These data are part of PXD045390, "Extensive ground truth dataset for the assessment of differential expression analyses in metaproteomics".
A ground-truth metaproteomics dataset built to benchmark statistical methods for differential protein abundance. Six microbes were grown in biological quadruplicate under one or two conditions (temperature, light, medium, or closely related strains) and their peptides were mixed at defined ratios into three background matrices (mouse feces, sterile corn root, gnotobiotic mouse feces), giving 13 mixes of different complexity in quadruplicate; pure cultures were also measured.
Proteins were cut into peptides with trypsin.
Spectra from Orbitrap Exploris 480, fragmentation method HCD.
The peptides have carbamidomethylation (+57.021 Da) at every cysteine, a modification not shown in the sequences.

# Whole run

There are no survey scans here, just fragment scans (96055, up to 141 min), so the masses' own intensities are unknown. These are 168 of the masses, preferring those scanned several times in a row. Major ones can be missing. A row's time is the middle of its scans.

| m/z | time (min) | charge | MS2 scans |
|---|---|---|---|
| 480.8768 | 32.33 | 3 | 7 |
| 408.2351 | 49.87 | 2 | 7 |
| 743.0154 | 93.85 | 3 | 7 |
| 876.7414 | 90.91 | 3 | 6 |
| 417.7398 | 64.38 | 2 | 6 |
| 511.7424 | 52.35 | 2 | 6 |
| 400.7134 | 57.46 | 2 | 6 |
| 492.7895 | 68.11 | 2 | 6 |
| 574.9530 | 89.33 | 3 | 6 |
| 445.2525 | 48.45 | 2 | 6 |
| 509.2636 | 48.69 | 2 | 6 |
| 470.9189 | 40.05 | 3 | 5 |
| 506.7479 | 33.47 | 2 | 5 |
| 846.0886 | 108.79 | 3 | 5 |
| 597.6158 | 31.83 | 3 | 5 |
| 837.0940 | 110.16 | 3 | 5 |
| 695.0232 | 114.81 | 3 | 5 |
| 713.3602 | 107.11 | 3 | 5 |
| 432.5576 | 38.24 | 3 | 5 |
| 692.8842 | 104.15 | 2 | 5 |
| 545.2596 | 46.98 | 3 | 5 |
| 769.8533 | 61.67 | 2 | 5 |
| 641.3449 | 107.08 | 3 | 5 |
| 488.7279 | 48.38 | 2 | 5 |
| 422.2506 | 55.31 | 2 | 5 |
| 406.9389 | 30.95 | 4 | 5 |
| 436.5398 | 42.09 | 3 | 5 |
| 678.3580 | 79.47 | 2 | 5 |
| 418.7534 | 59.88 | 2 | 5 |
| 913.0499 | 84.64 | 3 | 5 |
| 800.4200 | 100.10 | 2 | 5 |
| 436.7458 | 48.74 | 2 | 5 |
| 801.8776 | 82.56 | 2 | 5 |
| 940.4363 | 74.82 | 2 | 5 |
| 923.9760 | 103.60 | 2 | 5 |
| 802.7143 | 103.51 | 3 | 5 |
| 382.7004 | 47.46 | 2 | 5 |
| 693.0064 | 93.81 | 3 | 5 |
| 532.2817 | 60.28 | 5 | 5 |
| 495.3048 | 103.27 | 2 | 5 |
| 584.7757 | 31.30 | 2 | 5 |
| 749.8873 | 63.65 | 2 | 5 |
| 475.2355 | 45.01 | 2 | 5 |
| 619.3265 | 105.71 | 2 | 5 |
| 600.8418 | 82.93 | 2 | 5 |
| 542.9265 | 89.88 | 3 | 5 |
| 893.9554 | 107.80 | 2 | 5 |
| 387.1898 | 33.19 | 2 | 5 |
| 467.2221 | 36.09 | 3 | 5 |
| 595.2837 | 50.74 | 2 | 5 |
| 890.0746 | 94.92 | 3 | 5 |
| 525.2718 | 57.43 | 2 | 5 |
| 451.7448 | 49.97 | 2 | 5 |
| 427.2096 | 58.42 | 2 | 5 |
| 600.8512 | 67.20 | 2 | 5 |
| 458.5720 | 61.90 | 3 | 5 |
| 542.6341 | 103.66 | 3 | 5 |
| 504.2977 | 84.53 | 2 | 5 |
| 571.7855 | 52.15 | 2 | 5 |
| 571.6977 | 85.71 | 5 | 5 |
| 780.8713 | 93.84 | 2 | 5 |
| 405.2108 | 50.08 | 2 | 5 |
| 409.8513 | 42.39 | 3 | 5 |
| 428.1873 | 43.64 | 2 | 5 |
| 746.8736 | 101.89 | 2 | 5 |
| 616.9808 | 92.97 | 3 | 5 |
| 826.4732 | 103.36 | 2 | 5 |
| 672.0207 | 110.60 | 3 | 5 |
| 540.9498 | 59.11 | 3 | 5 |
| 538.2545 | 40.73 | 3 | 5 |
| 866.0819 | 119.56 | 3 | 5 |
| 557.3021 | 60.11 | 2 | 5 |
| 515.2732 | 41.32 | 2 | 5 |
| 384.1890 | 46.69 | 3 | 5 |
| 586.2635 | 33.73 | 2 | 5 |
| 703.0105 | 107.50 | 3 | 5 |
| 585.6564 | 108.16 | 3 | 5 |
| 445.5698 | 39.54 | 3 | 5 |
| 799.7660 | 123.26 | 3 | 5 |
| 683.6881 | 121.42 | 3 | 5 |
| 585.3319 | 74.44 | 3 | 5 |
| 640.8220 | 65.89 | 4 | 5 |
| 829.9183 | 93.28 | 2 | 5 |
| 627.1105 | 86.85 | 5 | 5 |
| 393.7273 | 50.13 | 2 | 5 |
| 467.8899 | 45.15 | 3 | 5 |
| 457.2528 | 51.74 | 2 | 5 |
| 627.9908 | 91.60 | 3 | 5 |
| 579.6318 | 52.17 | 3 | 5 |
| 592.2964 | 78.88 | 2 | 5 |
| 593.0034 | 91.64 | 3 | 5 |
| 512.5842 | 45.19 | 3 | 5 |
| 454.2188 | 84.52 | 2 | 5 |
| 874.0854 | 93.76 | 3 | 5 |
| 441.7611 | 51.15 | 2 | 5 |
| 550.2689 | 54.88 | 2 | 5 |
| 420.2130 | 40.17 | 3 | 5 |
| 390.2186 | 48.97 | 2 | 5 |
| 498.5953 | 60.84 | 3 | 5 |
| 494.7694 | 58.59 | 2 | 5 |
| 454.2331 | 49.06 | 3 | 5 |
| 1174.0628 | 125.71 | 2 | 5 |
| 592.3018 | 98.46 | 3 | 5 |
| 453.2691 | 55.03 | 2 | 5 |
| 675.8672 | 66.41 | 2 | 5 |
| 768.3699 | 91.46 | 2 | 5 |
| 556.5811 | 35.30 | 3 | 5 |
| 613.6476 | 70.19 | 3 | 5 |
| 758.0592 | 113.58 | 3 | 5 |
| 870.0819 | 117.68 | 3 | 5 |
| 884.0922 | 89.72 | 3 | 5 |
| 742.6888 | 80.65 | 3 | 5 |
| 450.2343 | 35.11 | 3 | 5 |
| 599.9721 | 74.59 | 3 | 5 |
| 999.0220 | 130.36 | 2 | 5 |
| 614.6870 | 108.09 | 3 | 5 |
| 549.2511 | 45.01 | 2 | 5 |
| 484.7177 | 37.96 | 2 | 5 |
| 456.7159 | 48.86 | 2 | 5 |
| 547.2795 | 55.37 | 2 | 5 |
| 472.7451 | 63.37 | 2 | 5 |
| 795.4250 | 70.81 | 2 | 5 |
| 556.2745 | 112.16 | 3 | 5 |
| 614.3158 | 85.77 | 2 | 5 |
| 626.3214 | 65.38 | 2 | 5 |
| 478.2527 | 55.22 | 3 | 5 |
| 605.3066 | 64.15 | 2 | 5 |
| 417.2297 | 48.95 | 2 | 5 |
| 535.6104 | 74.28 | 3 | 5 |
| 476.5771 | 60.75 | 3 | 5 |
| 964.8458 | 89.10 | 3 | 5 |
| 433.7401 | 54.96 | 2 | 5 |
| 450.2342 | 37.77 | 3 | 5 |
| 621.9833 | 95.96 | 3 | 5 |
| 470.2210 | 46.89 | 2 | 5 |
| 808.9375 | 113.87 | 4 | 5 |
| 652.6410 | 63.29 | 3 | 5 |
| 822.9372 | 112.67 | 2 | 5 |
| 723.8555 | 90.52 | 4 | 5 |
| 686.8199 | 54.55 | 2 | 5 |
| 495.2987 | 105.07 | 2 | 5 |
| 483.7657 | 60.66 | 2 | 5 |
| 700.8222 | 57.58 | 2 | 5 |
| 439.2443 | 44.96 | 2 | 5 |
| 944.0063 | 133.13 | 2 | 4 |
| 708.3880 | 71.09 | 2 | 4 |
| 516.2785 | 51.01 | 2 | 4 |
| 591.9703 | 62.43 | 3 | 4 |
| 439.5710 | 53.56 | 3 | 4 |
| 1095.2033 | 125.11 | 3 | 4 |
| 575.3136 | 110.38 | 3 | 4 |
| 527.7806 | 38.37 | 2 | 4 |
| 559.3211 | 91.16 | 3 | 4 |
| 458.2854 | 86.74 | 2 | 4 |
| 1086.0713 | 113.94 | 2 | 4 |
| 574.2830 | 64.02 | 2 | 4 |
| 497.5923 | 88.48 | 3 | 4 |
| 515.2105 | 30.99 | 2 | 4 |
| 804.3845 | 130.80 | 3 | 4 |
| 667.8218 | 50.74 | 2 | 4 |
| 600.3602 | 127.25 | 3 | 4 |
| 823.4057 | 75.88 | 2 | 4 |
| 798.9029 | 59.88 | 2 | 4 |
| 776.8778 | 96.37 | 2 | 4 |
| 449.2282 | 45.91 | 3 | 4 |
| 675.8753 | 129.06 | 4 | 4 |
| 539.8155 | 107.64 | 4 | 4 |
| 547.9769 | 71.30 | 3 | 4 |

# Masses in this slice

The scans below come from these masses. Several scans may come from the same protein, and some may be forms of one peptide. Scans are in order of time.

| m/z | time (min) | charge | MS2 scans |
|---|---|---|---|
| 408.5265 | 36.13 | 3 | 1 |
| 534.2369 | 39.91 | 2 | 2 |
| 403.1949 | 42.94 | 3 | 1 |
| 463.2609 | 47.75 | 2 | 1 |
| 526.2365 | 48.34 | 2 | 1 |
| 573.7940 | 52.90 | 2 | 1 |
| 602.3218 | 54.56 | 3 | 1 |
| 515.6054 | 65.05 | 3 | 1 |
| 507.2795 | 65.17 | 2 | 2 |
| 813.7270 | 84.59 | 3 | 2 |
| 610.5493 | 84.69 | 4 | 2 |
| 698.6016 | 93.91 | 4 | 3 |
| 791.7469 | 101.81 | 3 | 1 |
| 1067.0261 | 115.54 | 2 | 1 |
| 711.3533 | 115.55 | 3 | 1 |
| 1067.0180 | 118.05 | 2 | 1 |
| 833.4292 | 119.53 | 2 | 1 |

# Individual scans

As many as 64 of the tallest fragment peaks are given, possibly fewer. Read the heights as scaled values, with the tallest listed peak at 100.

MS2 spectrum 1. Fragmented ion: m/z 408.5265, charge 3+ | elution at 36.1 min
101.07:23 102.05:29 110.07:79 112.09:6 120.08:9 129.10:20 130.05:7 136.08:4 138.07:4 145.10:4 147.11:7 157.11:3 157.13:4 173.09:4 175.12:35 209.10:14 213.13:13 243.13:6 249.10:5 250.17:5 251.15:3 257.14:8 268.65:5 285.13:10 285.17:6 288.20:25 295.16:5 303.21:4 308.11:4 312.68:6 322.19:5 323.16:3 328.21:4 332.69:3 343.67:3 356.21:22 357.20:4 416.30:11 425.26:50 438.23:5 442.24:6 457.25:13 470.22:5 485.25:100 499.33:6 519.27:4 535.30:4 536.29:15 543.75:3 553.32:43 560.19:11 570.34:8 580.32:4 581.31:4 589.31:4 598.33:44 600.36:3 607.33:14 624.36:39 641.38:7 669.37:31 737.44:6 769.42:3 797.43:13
ID: HFCDTM(+15.99)LKR
Estimated confidence: 99%
Source protein: Putative cystathionine beta-lyase (metC, Q52811, Rhizobium johnstonii)
Fragment assignments: 175.12 y1; 303.21 y2; 416.30 y3; 332.69 y5^2; 470.22 y7^2; 543.75 y8^2; 285.13 b2; 560.19 b4; 157.11 y1-18; 499.33 y4-64; 257.14 a2; 110.07 imm H; 112.09 imm R-17; 120.08 imm F

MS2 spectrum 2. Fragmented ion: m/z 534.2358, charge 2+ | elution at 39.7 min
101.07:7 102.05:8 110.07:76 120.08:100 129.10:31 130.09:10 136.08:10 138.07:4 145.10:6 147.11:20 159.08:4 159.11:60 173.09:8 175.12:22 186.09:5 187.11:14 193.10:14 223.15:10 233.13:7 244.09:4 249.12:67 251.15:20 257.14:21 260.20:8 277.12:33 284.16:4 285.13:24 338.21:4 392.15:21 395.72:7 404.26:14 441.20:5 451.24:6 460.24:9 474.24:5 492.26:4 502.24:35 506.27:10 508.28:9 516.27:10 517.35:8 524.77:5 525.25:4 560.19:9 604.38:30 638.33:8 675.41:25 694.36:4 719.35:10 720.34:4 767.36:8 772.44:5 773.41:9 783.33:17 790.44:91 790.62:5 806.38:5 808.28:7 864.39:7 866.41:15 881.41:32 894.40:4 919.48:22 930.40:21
Relative to scan 1, the neutral mass is about 156.10 Da lighter. Shared peaks include that scan's b2 and b4. Moved by the same mass: that scan's y2 to 147.11 (y1 here), y3 to 260.20 (y2 here).
ID: HFCDTM(+15.99)LK
Estimated confidence: 99%
Source protein: Putative cystathionine beta-lyase (metC, Q52811, Rhizobium johnstonii)
Fragment assignments: 147.11 y1; 260.20 y2; 508.28 y4; 783.33 y6; 930.40 y7; 285.13 b2; 560.19 b4; 808.28 b6; 129.10 y1-18; 130.09 y1-17; 866.41 y7-64; 257.14 a2; 502.24 prec-64^2; 110.07 imm H; 120.08 imm F
Likely co-fragmented peptide: FEDASITKR, charge 2, m/z 533.78; its peaks: 175.12 y1; 277.12 b2; 392.15 b3; 404.26 y3; 517.35 y4; 604.38 y5; 675.41 y6; 790.44 y7; 919.48 y8

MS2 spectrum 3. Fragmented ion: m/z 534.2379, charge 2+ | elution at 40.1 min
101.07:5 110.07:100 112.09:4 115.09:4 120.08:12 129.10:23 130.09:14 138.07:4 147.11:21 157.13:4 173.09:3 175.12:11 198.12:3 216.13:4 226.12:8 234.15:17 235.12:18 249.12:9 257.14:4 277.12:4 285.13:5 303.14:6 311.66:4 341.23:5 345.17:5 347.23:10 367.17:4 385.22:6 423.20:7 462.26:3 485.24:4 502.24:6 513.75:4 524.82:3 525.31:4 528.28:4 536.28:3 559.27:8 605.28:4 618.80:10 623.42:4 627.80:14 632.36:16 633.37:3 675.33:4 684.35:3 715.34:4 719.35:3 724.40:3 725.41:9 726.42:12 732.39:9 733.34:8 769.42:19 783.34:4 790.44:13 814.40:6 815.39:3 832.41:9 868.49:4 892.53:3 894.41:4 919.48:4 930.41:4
The same precursor as scan 2 and at about the same time. Shared peaks include scan 2's b2, y1, y6 and y7.
ID: HFCDTM(+15.99)LK
Estimated confidence: 90%
Source protein: Putative cystathionine beta-lyase (metC, Q52811, Rhizobium johnstonii)
Fragment assignments: 147.11 y1; 783.34 y6; 930.41 y7; 285.13 b2; 129.10 y1-18; 130.09 y1-17; 257.14 a2; 502.24 prec-64^2; 110.07 imm H; 120.08 imm F
Likely co-fragmented peptide: HPQQNQVHGIDISK, charge 3, m/z 534.28; its peaks: 234.15 y2; 235.12 b2; 347.23 y3; 462.26 y4; 605.28 b5; 632.36 y6; 733.34 b6; 769.42 y7; 832.41 b7; 868.49 y8

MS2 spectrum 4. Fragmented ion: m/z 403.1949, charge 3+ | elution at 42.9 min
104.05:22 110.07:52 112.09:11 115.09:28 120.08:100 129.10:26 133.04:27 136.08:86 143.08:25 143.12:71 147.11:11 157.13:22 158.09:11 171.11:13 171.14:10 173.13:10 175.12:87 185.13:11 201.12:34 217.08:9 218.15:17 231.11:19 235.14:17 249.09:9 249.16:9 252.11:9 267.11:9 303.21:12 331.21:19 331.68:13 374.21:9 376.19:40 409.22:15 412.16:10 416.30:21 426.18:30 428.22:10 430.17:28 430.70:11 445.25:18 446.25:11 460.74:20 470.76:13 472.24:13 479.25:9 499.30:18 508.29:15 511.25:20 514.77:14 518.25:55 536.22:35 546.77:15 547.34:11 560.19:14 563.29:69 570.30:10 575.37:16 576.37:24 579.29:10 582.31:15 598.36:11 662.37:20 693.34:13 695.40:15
Relative to scan 1, this peptide measures about 15.99 Da lighter. Shared peaks include that scan's b4, y1, y2 and y3.
ID: HFCDTMLKR
Estimated confidence: 99%
Source protein: Putative cystathionine beta-lyase (metC, Q52811, Rhizobium johnstonii)
Fragment assignments: 175.12 y1; 303.21 y2; 416.30 y3; 547.34 y4; 560.19 b4; 158.09 y1-17; 104.05 imm M; 110.07 imm H; 112.09 imm R-17; 120.08 imm F; 133.04 imm C(cam)

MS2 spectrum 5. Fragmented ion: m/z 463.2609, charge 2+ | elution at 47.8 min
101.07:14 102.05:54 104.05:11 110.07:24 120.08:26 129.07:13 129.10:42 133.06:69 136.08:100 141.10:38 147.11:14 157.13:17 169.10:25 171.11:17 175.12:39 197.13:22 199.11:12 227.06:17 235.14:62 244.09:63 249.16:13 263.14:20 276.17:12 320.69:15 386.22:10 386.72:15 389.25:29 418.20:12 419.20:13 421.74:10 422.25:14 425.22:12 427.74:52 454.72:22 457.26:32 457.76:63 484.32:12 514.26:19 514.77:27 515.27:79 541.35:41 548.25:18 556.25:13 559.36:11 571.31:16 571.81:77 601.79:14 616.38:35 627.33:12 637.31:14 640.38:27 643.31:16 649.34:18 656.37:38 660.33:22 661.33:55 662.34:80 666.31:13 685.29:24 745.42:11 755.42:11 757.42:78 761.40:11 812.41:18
ID: APTDGPVIR
Estimated confidence: 99%
Source protein: Putative cystathionine beta-lyase (metC, Q52811, Rhizobium johnstonii)
Fragment assignments: 175.12 y1; 484.32 y4; 541.35 y5; 656.37 y6; 757.42 y7; 427.74 y8^2; 169.10 b2; 141.10 a2

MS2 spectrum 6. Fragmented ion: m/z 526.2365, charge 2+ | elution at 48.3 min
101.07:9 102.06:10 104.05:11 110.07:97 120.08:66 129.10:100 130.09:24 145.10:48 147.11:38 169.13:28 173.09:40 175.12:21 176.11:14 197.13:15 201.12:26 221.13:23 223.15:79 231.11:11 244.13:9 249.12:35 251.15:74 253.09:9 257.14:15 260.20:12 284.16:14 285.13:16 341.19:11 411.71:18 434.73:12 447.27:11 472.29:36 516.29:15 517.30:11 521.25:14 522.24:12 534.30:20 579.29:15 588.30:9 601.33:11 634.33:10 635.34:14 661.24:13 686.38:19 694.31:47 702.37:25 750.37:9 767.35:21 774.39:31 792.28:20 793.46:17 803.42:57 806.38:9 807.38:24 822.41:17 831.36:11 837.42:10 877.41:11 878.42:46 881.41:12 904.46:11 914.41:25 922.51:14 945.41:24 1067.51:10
Compared with scan 2, the neutral mass is about 16.00 Da lighter. Shared peaks include scan 2's b2, y1 and y2. Moved by the same mass: that scan's b6 to 792.28, y6 to 767.35, y7 to 914.41.
ID: HFCDTMLK
Estimated confidence: 99%
Source protein: Putative cystathionine beta-lyase (metC, Q52811, Rhizobium johnstonii)
Fragment assignments: 147.11 y1; 260.20 y2; 767.35 y6; 914.41 y7; 285.13 b2; 661.24 b5; 792.28 b6; 129.10 y1-18; 130.09 y1-17; 257.14 a2; 104.05 imm M; 110.07 imm H; 120.08 imm F
Likely co-fragmented peptide: TAAGDLGGTMR, charge 2, m/z 525.26; its peaks: 173.09 b2; 175.12 y1; 244.13 b3; 521.25 y5; 634.33 y6; 806.38 y8

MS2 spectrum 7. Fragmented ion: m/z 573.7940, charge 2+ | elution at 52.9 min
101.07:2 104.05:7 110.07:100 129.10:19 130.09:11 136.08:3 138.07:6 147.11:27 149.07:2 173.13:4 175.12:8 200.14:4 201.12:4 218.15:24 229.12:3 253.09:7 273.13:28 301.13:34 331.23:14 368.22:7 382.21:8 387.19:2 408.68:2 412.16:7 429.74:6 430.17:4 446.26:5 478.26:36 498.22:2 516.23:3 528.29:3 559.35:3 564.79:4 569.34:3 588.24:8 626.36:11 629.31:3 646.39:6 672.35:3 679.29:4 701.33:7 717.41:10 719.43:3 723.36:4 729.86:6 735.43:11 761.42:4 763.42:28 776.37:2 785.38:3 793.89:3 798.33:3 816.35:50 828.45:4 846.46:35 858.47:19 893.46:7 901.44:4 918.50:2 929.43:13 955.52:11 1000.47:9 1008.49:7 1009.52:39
ID: HYESALDIAK
Estimated confidence: 99%
Source protein: Putative cystathionine beta-lyase (metC, Q52811, Rhizobium johnstonii)
Fragment assignments: 147.11 y1; 218.15 y2; 331.23 y3; 446.26 y4; 559.35 y5; 717.41 y7; 846.46 y8; 1009.52 y9; 301.13 b2; 430.17 b3; 588.24 b5; 701.33 b6; 816.35 b7; 408.68 b7^2; 929.43 b8; 1000.47 b9; 129.10 y1-18; 130.09 y1-17; 200.14 y2-18; 201.12 y2-17; 828.45 y8-18; 412.16 b3-18; 798.33 b7-18; 273.13 a2; 901.44 a8; 564.79 prec-18^2; 229.12 int LD; 387.19 int SALD; 110.07 imm H; 136.08 imm Y
Likely co-fragmented peptide: RLVAEGHPPDSVITAR, charge 3, m/z 573.31; its peaks: 175.12 y1; 569.34 b5; 626.36 b6; 646.39 y6; 761.42 y7; 763.42 b7; 858.47 y8; 955.52 y9

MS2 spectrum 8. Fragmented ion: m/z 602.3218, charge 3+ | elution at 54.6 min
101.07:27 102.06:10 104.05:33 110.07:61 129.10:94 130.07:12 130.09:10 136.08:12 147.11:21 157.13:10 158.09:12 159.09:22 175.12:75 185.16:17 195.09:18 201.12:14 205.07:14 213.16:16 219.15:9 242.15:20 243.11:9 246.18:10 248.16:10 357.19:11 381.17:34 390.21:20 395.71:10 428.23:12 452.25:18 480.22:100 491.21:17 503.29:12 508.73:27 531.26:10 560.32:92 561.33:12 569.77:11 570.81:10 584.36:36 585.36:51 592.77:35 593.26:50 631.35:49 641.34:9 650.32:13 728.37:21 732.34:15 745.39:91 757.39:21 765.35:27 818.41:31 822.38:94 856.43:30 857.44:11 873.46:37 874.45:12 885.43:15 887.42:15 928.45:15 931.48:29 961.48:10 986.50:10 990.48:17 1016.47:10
ID: MKDKDSLLQNAGINTR with an M+1 precursor
Estimated confidence: 98%
Source protein: Putative cystathionine beta-lyase (metC, Q52811, Rhizobium johnstonii)
Fragment assignments: 175.12 y1; 390.21 y3; 503.29 y4; 560.32 y5; 631.35 y6; 745.39 y7; 873.46 y8; 818.41 b7; 931.48 b8; 158.09 y1-17; 728.37 y7-17; 856.43 y8-17; 428.23 y8-18^2; 242.15 int AGI; 243.11 int NAG; 101.07 imm Q; 104.05 imm M

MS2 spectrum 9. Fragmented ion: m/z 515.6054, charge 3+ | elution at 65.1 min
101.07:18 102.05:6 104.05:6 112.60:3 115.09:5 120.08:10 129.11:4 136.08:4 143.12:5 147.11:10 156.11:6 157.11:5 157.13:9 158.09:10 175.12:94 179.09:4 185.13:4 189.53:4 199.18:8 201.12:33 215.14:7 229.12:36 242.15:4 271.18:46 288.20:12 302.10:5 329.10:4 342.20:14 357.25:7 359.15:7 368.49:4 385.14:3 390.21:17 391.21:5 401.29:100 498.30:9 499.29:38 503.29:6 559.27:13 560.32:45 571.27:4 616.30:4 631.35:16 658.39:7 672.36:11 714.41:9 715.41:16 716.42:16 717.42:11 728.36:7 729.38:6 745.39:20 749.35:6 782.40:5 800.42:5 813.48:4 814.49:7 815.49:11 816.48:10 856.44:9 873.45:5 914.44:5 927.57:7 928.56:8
ID: DKDSLLQNAGINTR
Estimated confidence: 99%
Source protein: Putative cystathionine beta-lyase (metC, Q52811, Rhizobium johnstonii)
Fragment assignments: 175.12 y1; 390.21 y3; 503.29 y4; 560.32 y5; 631.35 y6; 745.39 y7; 873.45 y8; 359.15 b3; 559.27 b5; 672.36 b6; 800.42 b7; 157.11 y1-18; 158.09 y1-17; 728.36 y7-17; 856.44 y8-17; 782.40 b7-18; 242.15 int AGI; 101.07 imm Q; 129.11 imm R

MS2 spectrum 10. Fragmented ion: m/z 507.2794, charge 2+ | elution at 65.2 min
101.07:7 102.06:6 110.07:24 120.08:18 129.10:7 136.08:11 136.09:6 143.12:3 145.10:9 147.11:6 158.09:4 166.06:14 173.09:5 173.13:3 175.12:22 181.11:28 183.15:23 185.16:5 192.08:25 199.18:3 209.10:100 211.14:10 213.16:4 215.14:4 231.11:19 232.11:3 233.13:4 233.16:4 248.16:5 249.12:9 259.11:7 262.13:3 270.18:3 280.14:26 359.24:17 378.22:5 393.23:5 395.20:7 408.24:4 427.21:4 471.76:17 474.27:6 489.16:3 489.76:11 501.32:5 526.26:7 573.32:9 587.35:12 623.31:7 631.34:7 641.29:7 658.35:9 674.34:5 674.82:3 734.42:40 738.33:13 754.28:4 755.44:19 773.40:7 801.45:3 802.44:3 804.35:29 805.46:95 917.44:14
ID: AHAFLDALR
Estimated confidence: 99%
Source protein: Putative cystathionine beta-lyase (metC, Q52811, Rhizobium johnstonii)
Fragment assignments: 175.12 y1; 359.24 y3; 474.27 y4; 587.35 y5; 734.42 y6; 805.46 y7; 471.76 y8^2; 209.10 b2; 280.14 b3; 427.21 b4; 158.09 y1-17; 262.13 b3-18; 181.11 a2; 110.07 imm H; 120.08 imm F

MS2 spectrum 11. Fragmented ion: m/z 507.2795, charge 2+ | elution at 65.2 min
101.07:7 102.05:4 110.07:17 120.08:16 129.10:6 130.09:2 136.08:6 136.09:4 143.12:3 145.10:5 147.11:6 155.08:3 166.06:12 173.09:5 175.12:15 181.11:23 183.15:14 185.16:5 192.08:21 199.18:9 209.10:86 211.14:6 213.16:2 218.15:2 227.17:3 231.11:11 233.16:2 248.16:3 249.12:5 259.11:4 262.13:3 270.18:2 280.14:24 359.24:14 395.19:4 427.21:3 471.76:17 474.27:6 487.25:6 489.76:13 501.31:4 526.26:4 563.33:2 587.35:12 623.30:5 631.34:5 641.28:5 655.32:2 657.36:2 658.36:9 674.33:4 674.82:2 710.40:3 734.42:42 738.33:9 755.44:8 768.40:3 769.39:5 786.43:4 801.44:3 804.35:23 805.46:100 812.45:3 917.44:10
Same precursor as scan 10 and at about the same time. Recurring here: scan 10's b4, y1, y3, y4, y5, y6, y7 and y8^2.
ID: AHAFLDALR
Estimated confidence: 99%
Source protein: Putative cystathionine beta-lyase (metC, Q52811, Rhizobium johnstonii)
Fragment assignments: 175.12 y1; 359.24 y3; 474.27 y4; 587.35 y5; 734.42 y6; 805.46 y7; 471.76 y8^2; 209.10 b2; 280.14 b3; 427.21 b4; 655.32 b6; 262.13 b3-18; 181.11 a2; 110.07 imm H; 120.08 imm F

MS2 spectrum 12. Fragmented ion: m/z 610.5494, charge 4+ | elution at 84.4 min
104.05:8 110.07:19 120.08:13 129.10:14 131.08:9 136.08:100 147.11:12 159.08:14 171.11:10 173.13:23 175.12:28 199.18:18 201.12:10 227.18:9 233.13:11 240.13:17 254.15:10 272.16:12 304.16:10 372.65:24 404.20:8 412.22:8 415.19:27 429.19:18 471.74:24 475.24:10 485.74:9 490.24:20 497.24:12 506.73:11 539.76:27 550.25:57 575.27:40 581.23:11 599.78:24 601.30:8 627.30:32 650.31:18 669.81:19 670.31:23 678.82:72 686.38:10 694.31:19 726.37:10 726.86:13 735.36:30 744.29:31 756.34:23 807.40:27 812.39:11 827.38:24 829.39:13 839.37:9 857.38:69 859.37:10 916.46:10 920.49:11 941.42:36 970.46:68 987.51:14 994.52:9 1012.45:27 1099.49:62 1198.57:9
ID: YPSGHSDILLGTVSANAEHWER
Estimated confidence: 99%
Source protein: Putative cystathionine beta-lyase (metC, Q52811, Rhizobium johnstonii)
Fragment assignments: 175.12 y1; 304.16 y2; 490.24 y3; 627.30 y4; 756.34 y5; 827.38 y6; 941.42 y7; 1012.45 y8; 506.73 y8^2; 1099.49 y9; 550.25 y9^2; 1198.57 y10; 599.78 y10^2; 650.31 y11^2; 678.82 y12^2; 735.36 y13^2; 744.29 b7; 372.65 b7^2; 857.38 b8; 429.19 b8^2; 970.46 b9; 485.74 b9^2; 669.81 y12-18^2; 670.31 y12-17^2; 839.37 b8-18; 233.13 a2; 829.39 a8; 131.08 int GT-28; 159.08 int GT; 171.11 int LG; 173.13 int TV-28; 199.18 int IL-28; 201.12 int TV; 227.18 int IL; 254.15 int LGT-18; 272.16 int LGT; 581.23 int PSGHSD; 110.07 imm H; 136.08 imm Y

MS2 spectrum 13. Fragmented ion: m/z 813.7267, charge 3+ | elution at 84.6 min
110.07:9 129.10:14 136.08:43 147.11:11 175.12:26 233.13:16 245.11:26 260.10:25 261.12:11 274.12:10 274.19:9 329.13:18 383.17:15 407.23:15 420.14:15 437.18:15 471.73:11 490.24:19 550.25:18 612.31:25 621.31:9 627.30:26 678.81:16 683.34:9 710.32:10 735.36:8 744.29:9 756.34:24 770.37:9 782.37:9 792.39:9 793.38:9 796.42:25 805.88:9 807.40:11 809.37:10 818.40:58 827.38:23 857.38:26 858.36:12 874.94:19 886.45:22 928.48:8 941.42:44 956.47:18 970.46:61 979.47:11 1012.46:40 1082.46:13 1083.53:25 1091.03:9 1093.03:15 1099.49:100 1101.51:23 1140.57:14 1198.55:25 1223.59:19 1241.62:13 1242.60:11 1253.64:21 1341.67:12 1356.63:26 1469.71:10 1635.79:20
The same neutral mass as scan 12, at another charge and at about the same time. Recurring here: scan 12's y6, y7, y8, y9, y9^2, y10, y12^2 and y13^2.
ID: YPSGHSDILLGTVSANAEHWER
Estimated confidence: 99%
Source protein: Putative cystathionine beta-lyase (metC, Q52811, Rhizobium johnstonii)
Fragment assignments: 175.12 y1; 490.24 y3; 627.30 y4; 756.34 y5; 827.38 y6; 941.42 y7; 1012.46 y8; 1099.49 y9; 550.25 y9^2; 1198.55 y10; 1356.63 y12; 678.81 y12^2; 1469.71 y13; 735.36 y13^2; 261.12 b2; 744.29 b7; 857.38 b8; 970.46 b9; 1083.53 b10; 1140.57 b11; 1241.62 b12; 621.31 b12^2; 809.37 y6-18; 1082.46 y9-17; 1223.59 b12-18; 612.31 b12-18^2; 233.13 a2; 110.07 imm H; 136.08 imm Y

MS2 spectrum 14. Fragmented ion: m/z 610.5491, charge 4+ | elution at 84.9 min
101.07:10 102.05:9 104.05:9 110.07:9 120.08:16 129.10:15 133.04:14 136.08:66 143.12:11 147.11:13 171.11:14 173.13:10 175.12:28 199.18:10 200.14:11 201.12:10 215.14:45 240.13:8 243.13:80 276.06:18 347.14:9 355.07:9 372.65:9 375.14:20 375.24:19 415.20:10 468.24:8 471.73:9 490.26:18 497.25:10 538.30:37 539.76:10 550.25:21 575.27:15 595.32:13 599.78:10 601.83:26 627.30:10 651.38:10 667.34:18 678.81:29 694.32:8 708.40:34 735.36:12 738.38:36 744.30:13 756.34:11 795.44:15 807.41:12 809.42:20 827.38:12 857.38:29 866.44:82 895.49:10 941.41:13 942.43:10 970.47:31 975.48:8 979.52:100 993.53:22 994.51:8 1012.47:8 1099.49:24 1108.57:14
The same precursor as scan 12 and at about the same time. Recurring here: that scan's y6, y7, y8, y9, y9^2, y10^2, y12^2 and y13^2.
ID: YPSGHSDILLGTVSANAEHWER
Estimated confidence: 99%
Source protein: Putative cystathionine beta-lyase (metC, Q52811, Rhizobium johnstonii)
Fragment assignments: 175.12 y1; 627.30 y4; 756.34 y5; 827.38 y6; 941.41 y7; 1012.47 y8; 1099.49 y9; 550.25 y9^2; 599.78 y10^2; 678.81 y12^2; 735.36 y13^2; 744.30 b7; 372.65 b7^2; 857.38 b8; 970.47 b9; 975.48 b19^2; 102.05 imm E; 110.07 imm H; 136.08 imm Y
Likely co-fragmented peptide: IELGAADYTLR, charge 2, m/z 611.33; its peaks: 243.13 b2; 667.34 y5; 738.38 y6; 809.42 y7; 866.44 y8; 979.52 y9; 1108.57 y10

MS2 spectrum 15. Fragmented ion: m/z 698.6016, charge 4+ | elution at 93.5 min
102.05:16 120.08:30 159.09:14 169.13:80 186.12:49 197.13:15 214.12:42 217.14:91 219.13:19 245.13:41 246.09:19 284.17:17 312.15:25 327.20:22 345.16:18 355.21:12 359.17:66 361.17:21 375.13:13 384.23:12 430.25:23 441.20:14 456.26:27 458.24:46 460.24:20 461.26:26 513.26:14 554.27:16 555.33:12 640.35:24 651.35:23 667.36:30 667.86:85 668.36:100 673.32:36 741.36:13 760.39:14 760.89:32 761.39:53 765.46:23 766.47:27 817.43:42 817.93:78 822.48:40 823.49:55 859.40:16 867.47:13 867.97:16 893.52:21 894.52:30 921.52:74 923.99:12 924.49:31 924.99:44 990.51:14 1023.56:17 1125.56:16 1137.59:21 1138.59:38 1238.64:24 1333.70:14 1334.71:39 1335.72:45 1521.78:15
ID: LVHTEAPGSNTFEMQDIPAISAVAHR
Estimated confidence: 40%
Other candidates: IVHTEAPGSNTFEMQDIPAISAVAHR, 20%
Source protein: Putative cystathionine beta-lyase (metC, Q52811, Rhizobium johnstonii), if the peptide is right
Fragment assignments, taking the likeliest candidate: 640.35 y6; 214.12 y6^3; 921.52 y9; 461.26 y9^2; 513.26 y14^3; 651.35 b6; 554.27 b11^2; 760.39 y14-18^2; 760.89 y14-17^2; 102.05 imm E; 120.08 imm F; 761.39 y14-17^2 isotope
Likely co-fragmented peptide: IMNVIGEPVDEAGPLVTAHK, charge 3, m/z 697.37; its peaks: 245.13 b2; 284.17 y2; 355.21 y3; 359.17 b3; 456.26 y4; 458.24 b4; 555.33 y5; 765.46 y7; 822.48 y8; 893.52 y9; 1137.59 y11; 1333.70 y13

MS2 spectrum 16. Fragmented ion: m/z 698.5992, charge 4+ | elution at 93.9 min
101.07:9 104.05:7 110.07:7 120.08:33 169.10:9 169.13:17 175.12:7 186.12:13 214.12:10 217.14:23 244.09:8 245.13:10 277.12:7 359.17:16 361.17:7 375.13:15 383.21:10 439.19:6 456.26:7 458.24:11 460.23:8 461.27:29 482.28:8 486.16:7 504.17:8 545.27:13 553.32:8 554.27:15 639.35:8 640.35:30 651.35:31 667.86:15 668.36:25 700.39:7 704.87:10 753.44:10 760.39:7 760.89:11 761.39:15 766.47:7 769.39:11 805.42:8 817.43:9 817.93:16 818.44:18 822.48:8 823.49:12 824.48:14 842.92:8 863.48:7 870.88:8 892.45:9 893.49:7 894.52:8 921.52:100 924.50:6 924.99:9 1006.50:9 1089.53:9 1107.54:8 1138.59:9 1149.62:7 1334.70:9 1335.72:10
ID: LVHTEAPGSNTFEMQDIPAISAVAHR
Estimated confidence: 65%
Other candidates: IVHTEAPGSNTFEMQDIPAISAVAHR, 30%
Source protein: Putative cystathionine beta-lyase (metC, Q52811, Rhizobium johnstonii)
Fragment assignments, taking the likeliest candidate: 175.12 y1; 383.21 y3; 482.28 y4; 553.32 y5; 640.35 y6; 214.12 y6^3; 753.44 y7; 824.48 y8; 921.52 y9; 461.27 y9^2; 1149.62 y11; 639.35 y12^2; 704.87 y13^2; 769.39 y14^2; 842.92 y15^2; 651.35 b6; 805.42 b8; 892.45 b9; 1006.50 b10; 1107.54 b11; 554.27 b11^2; 760.39 y14-18^2; 760.89 y14-17^2; 1089.53 b11-18; 545.27 b11-18^2; 870.88 b16-17^2; 169.10 int AP; 277.12 int FE; 375.13 int MQD; 504.17 int EMQD; 101.07 imm Q; 104.05 imm M; 110.07 imm H; 120.08 imm F; 761.39 y14-17^2 isotope
Likely co-fragmented peptide: IMNVIGEPVDEAGPLVTAHK, charge 3, m/z 697.37; its peaks: 245.13 b2; 359.17 b3; 456.26 y4; 458.24 b4; 822.48 y8

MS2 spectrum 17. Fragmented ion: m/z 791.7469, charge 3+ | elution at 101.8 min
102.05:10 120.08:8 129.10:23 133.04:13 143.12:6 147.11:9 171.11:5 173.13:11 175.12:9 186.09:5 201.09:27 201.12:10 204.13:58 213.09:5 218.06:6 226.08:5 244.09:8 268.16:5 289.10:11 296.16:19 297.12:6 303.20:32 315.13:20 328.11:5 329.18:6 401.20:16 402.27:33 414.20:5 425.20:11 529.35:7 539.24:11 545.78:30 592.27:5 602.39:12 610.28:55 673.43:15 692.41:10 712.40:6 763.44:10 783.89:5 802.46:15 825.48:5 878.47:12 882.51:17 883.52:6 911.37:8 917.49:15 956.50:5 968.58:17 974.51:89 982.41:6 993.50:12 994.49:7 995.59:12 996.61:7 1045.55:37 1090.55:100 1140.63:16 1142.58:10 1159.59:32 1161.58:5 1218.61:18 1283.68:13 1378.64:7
ID: LKEANGVLGICGAPDDAYQILR
Estimated confidence: 99%
Source protein: Putative cystathionine beta-lyase (metC, Q52811, Rhizobium johnstonii)
Fragment assignments: 175.12 y1; 529.35 y4; 692.41 y5; 763.44 y6; 878.47 y7; 993.50 y8; 1090.55 y9; 545.78 y9^2; 1161.58 y10; 1218.61 y11; 1378.64 y12; 712.40 b7; 825.48 b8; 882.51 b9; 995.59 b10; 1283.68 b13; 289.10 int CGA; 297.12 int EAN-18; 315.13 int EAN; 328.11 int PDD; 329.18 int KEA; 102.05 imm E; 133.04 imm C(cam)

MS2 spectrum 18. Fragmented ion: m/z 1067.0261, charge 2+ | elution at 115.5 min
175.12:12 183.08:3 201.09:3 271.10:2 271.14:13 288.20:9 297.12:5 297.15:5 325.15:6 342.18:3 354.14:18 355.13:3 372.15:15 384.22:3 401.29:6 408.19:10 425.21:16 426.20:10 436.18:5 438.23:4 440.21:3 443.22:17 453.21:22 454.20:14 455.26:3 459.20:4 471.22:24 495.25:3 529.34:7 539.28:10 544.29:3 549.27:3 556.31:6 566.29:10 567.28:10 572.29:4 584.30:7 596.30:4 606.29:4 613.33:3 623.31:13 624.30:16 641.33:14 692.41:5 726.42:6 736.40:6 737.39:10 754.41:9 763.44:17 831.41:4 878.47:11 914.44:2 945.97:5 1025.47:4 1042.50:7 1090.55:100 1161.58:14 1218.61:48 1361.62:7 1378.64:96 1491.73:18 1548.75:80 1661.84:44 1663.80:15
ID: EANGVLGICGAPDDAYQILR with an M+1 precursor
Estimated confidence: 99%
Source protein: Putative cystathionine beta-lyase (metC, Q52811, Rhizobium johnstonii)
Fragment assignments: 175.12 y1; 288.20 y2; 401.29 y3; 529.34 y4; 692.41 y5; 763.44 y6; 878.47 y7; 1090.55 y9; 1161.58 y10; 1218.61 y11; 1378.64 y12; 1491.73 y13; 1548.75 y14; 1661.84 y15; 831.41 y15^2; 201.09 b2; 372.15 b4; 471.22 b5; 584.30 b6; 641.33 b7; 754.41 b8; 914.44 b9; 1042.50 b11; 572.29 y10-18^2; 1361.62 y12-17; 183.08 b2-18; 297.12 b3-18; 354.14 b4-18; 453.21 b5-18; 454.20 b5-17; 566.29 b6-18; 567.28 b6-17; 623.31 b7-18; 624.30 b7-17; 736.40 b8-18; 737.39 b8-17; 1025.47 b11-17; 443.22 a5; 556.31 a6; 613.33 a7; 726.42 a8; 271.14 int NGV; 342.18 int ANGV; 384.22 int NGVL

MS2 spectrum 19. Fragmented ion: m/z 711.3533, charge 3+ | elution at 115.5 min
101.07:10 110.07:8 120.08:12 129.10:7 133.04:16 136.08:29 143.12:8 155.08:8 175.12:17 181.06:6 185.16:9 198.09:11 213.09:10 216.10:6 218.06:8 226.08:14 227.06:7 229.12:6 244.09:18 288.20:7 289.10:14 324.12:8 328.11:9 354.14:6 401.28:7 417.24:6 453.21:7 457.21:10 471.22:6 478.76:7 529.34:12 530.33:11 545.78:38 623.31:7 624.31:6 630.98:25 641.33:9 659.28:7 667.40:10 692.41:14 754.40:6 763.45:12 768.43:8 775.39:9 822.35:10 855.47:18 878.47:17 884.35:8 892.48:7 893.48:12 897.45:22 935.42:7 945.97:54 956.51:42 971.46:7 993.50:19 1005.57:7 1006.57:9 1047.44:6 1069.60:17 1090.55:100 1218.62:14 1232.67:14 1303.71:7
Relative to scan 17, the neutral mass is about 241.18 Da lighter. The peaks in common include scan 17's y4, y5, y6, y7, y8, y9, y9^2 and y11. Moved by the same mass: that scan's b7 to 471.22 (b5 here), b9 to 641.33 (b7 here), b10 to 754.40 (b8 here).
ID: EANGVLGICGAPDDAYQILR
Estimated confidence: 90%
Other candidates: ENAGVLGICGAPDDAYQILR, 5%
Source protein: Putative cystathionine beta-lyase (metC, Q52811, Rhizobium johnstonii)
Fragment assignments, taking the likeliest candidate: 175.12 y1; 288.20 y2; 401.28 y3; 529.34 y4; 692.41 y5; 763.45 y6; 878.47 y7; 993.50 y8; 1090.55 y9; 545.78 y9^2; 1218.62 y11; 471.22 b5; 641.33 b7; 754.40 b8; 971.46 b10; 354.14 b4-18; 453.21 b5-18; 623.31 b7-18; 624.31 b7-17; 289.10 int CGA; 328.11 int PDD; 101.07 imm Q; 133.04 imm C(cam); 136.08 imm Y
Likely co-fragmented peptide: QDPPFDMAYITSTHLLER, charge 3, m/z 712.01; its peaks: 244.09 b2; 417.24 y3; 530.33 y4; 855.47 y7; 956.51 y8; 1069.60 y9; 1232.67 y10; 1303.71 y11

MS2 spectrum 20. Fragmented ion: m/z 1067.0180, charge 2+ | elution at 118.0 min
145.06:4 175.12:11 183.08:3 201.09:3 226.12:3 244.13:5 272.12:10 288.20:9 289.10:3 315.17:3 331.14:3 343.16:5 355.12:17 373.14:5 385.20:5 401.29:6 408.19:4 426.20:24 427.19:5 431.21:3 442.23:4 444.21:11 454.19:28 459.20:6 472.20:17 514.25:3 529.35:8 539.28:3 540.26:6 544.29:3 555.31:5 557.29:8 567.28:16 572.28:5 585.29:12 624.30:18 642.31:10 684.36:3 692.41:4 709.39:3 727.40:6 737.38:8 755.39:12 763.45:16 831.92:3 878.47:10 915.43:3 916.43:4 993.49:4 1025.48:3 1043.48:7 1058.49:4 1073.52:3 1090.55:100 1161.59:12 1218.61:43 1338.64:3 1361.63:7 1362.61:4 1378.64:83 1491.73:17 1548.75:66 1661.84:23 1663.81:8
Relative to scan 19, the neutral mass is about 0.98 Da heavier. Recurring here: scan 19's y3, y4, y5, y6, y7, y8, y9 and y11. Shifted by that mass: scan 19's b5 to 472.20, b7 to 642.31, b8 to 755.39.
ID: EAN(+0.98)GVLGICGAPDDAYQILR
Estimated confidence: 98%
Source protein: Putative cystathionine beta-lyase (metC, Q52811, Rhizobium johnstonii)
Fragment assignments: 175.12 y1; 288.20 y2; 401.29 y3; 529.35 y4; 692.41 y5; 763.45 y6; 878.47 y7; 993.49 y8; 1090.55 y9; 1161.59 y10; 1218.61 y11; 1378.64 y12; 1491.73 y13; 1548.75 y14; 1661.84 y15; 201.09 b2; 373.14 b4; 472.20 b5; 585.29 b6; 642.31 b7; 755.39 b8; 915.43 b9; 1043.48 b11; 1361.63 y12-17; 183.08 b2-18; 355.12 b4-18; 454.19 b5-18; 567.28 b6-18; 624.30 b7-18; 737.38 b8-18; 1025.48 b11-18; 444.21 a5; 557.29 a6; 727.40 a8; 226.12 int GAP; 272.12 int N(+0.98)GV; 289.10 int CGA; 331.14 int GIC; 343.16 int AN(+0.98)GV; 916.43 b9 isotope

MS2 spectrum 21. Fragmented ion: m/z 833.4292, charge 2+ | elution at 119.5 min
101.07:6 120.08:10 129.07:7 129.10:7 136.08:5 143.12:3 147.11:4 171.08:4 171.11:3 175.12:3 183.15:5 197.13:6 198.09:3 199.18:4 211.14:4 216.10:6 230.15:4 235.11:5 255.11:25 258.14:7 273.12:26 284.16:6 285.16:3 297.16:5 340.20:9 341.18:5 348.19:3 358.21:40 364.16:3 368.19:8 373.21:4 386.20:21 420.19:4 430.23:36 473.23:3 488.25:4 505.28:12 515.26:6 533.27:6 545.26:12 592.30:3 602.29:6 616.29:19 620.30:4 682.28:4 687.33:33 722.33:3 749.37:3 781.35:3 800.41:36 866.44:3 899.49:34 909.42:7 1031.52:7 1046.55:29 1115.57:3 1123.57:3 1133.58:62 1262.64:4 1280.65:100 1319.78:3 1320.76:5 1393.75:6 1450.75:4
ID: GASGIFSFVLAADGPEK
Estimated confidence: 99%
Source protein: Putative cystathionine beta-lyase (metC, Q52811, Rhizobium johnstonii)
Fragment assignments: 147.11 y1; 373.21 y3; 430.23 y4; 545.26 y5; 616.29 y6; 687.33 y7; 800.41 y8; 899.49 y9; 1046.55 y10; 1133.58 y11; 1280.65 y12; 1393.75 y13; 1450.75 y14; 129.07 b2; 216.10 b3; 273.12 b4; 386.20 b5; 533.27 b6; 620.30 b7; 866.44 b9; 129.10 y1-18; 258.14 y2-18; 1115.57 y11-18; 1262.64 y12-18; 198.09 b3-18; 255.11 b4-18; 368.19 b5-18; 515.26 b6-18; 602.29 b7-18; 101.07 a2; 358.21 a5; 505.28 a6; 592.30 a7; 143.12 int GI-28; 171.11 int GI; 235.11 int FS; 348.19 int IFS; 120.08 imm F

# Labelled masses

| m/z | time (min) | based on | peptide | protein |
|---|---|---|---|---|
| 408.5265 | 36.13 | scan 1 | HFCDTM(+15.99)LKR | metC |
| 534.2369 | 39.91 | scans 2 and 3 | HFCDTM(+15.99)LK | metC |
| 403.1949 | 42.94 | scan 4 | HFCDTMLKR | metC |
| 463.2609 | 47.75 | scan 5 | APTDGPVIR | metC |
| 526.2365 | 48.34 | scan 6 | HFCDTMLK | metC |
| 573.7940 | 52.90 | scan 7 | HYESALDIAK | metC |
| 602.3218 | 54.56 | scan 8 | MKDKDSLLQNAGINTR with an M+1 precursor | metC |
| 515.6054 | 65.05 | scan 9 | DKDSLLQNAGINTR | metC |
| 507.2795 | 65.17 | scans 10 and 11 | AHAFLDALR | metC |
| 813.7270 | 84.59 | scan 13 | YPSGHSDILLGTVSANAEHWER | metC |
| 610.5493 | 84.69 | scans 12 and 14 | YPSGHSDILLGTVSANAEHWER | metC |
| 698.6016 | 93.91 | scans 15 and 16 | LVHTEAPGSNTFEMQDIPAISAVAHR (I or L uncertain) | metC |
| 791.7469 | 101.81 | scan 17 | LKEANGVLGICGAPDDAYQILR | metC |
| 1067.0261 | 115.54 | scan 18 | EANGVLGICGAPDDAYQILR with an M+1 precursor | metC |
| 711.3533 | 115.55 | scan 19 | EANGVLGICGAPDDAYQILR | metC |
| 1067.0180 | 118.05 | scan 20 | EAN(+0.98)GVLGICGAPDDAYQILR | metC |
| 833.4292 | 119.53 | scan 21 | GASGIFSFVLAADGPEK | metC |

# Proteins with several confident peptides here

- Scans 1, 2, 3, 4, 5, 6, 7, 8, 9, 10, 11, 12, 13, 14, 16, 17, 18, 19, 20 and 21: 12 peptides of Putative cystathionine beta-lyase (metC, Q52811, Rhizobium johnstonii). These scans cover residues 1-16, 118-126, 152-177, 211-254, 266-275, 306-322, 327-335 and 363-371 of its 396 residues. Scan 15 may belong here too.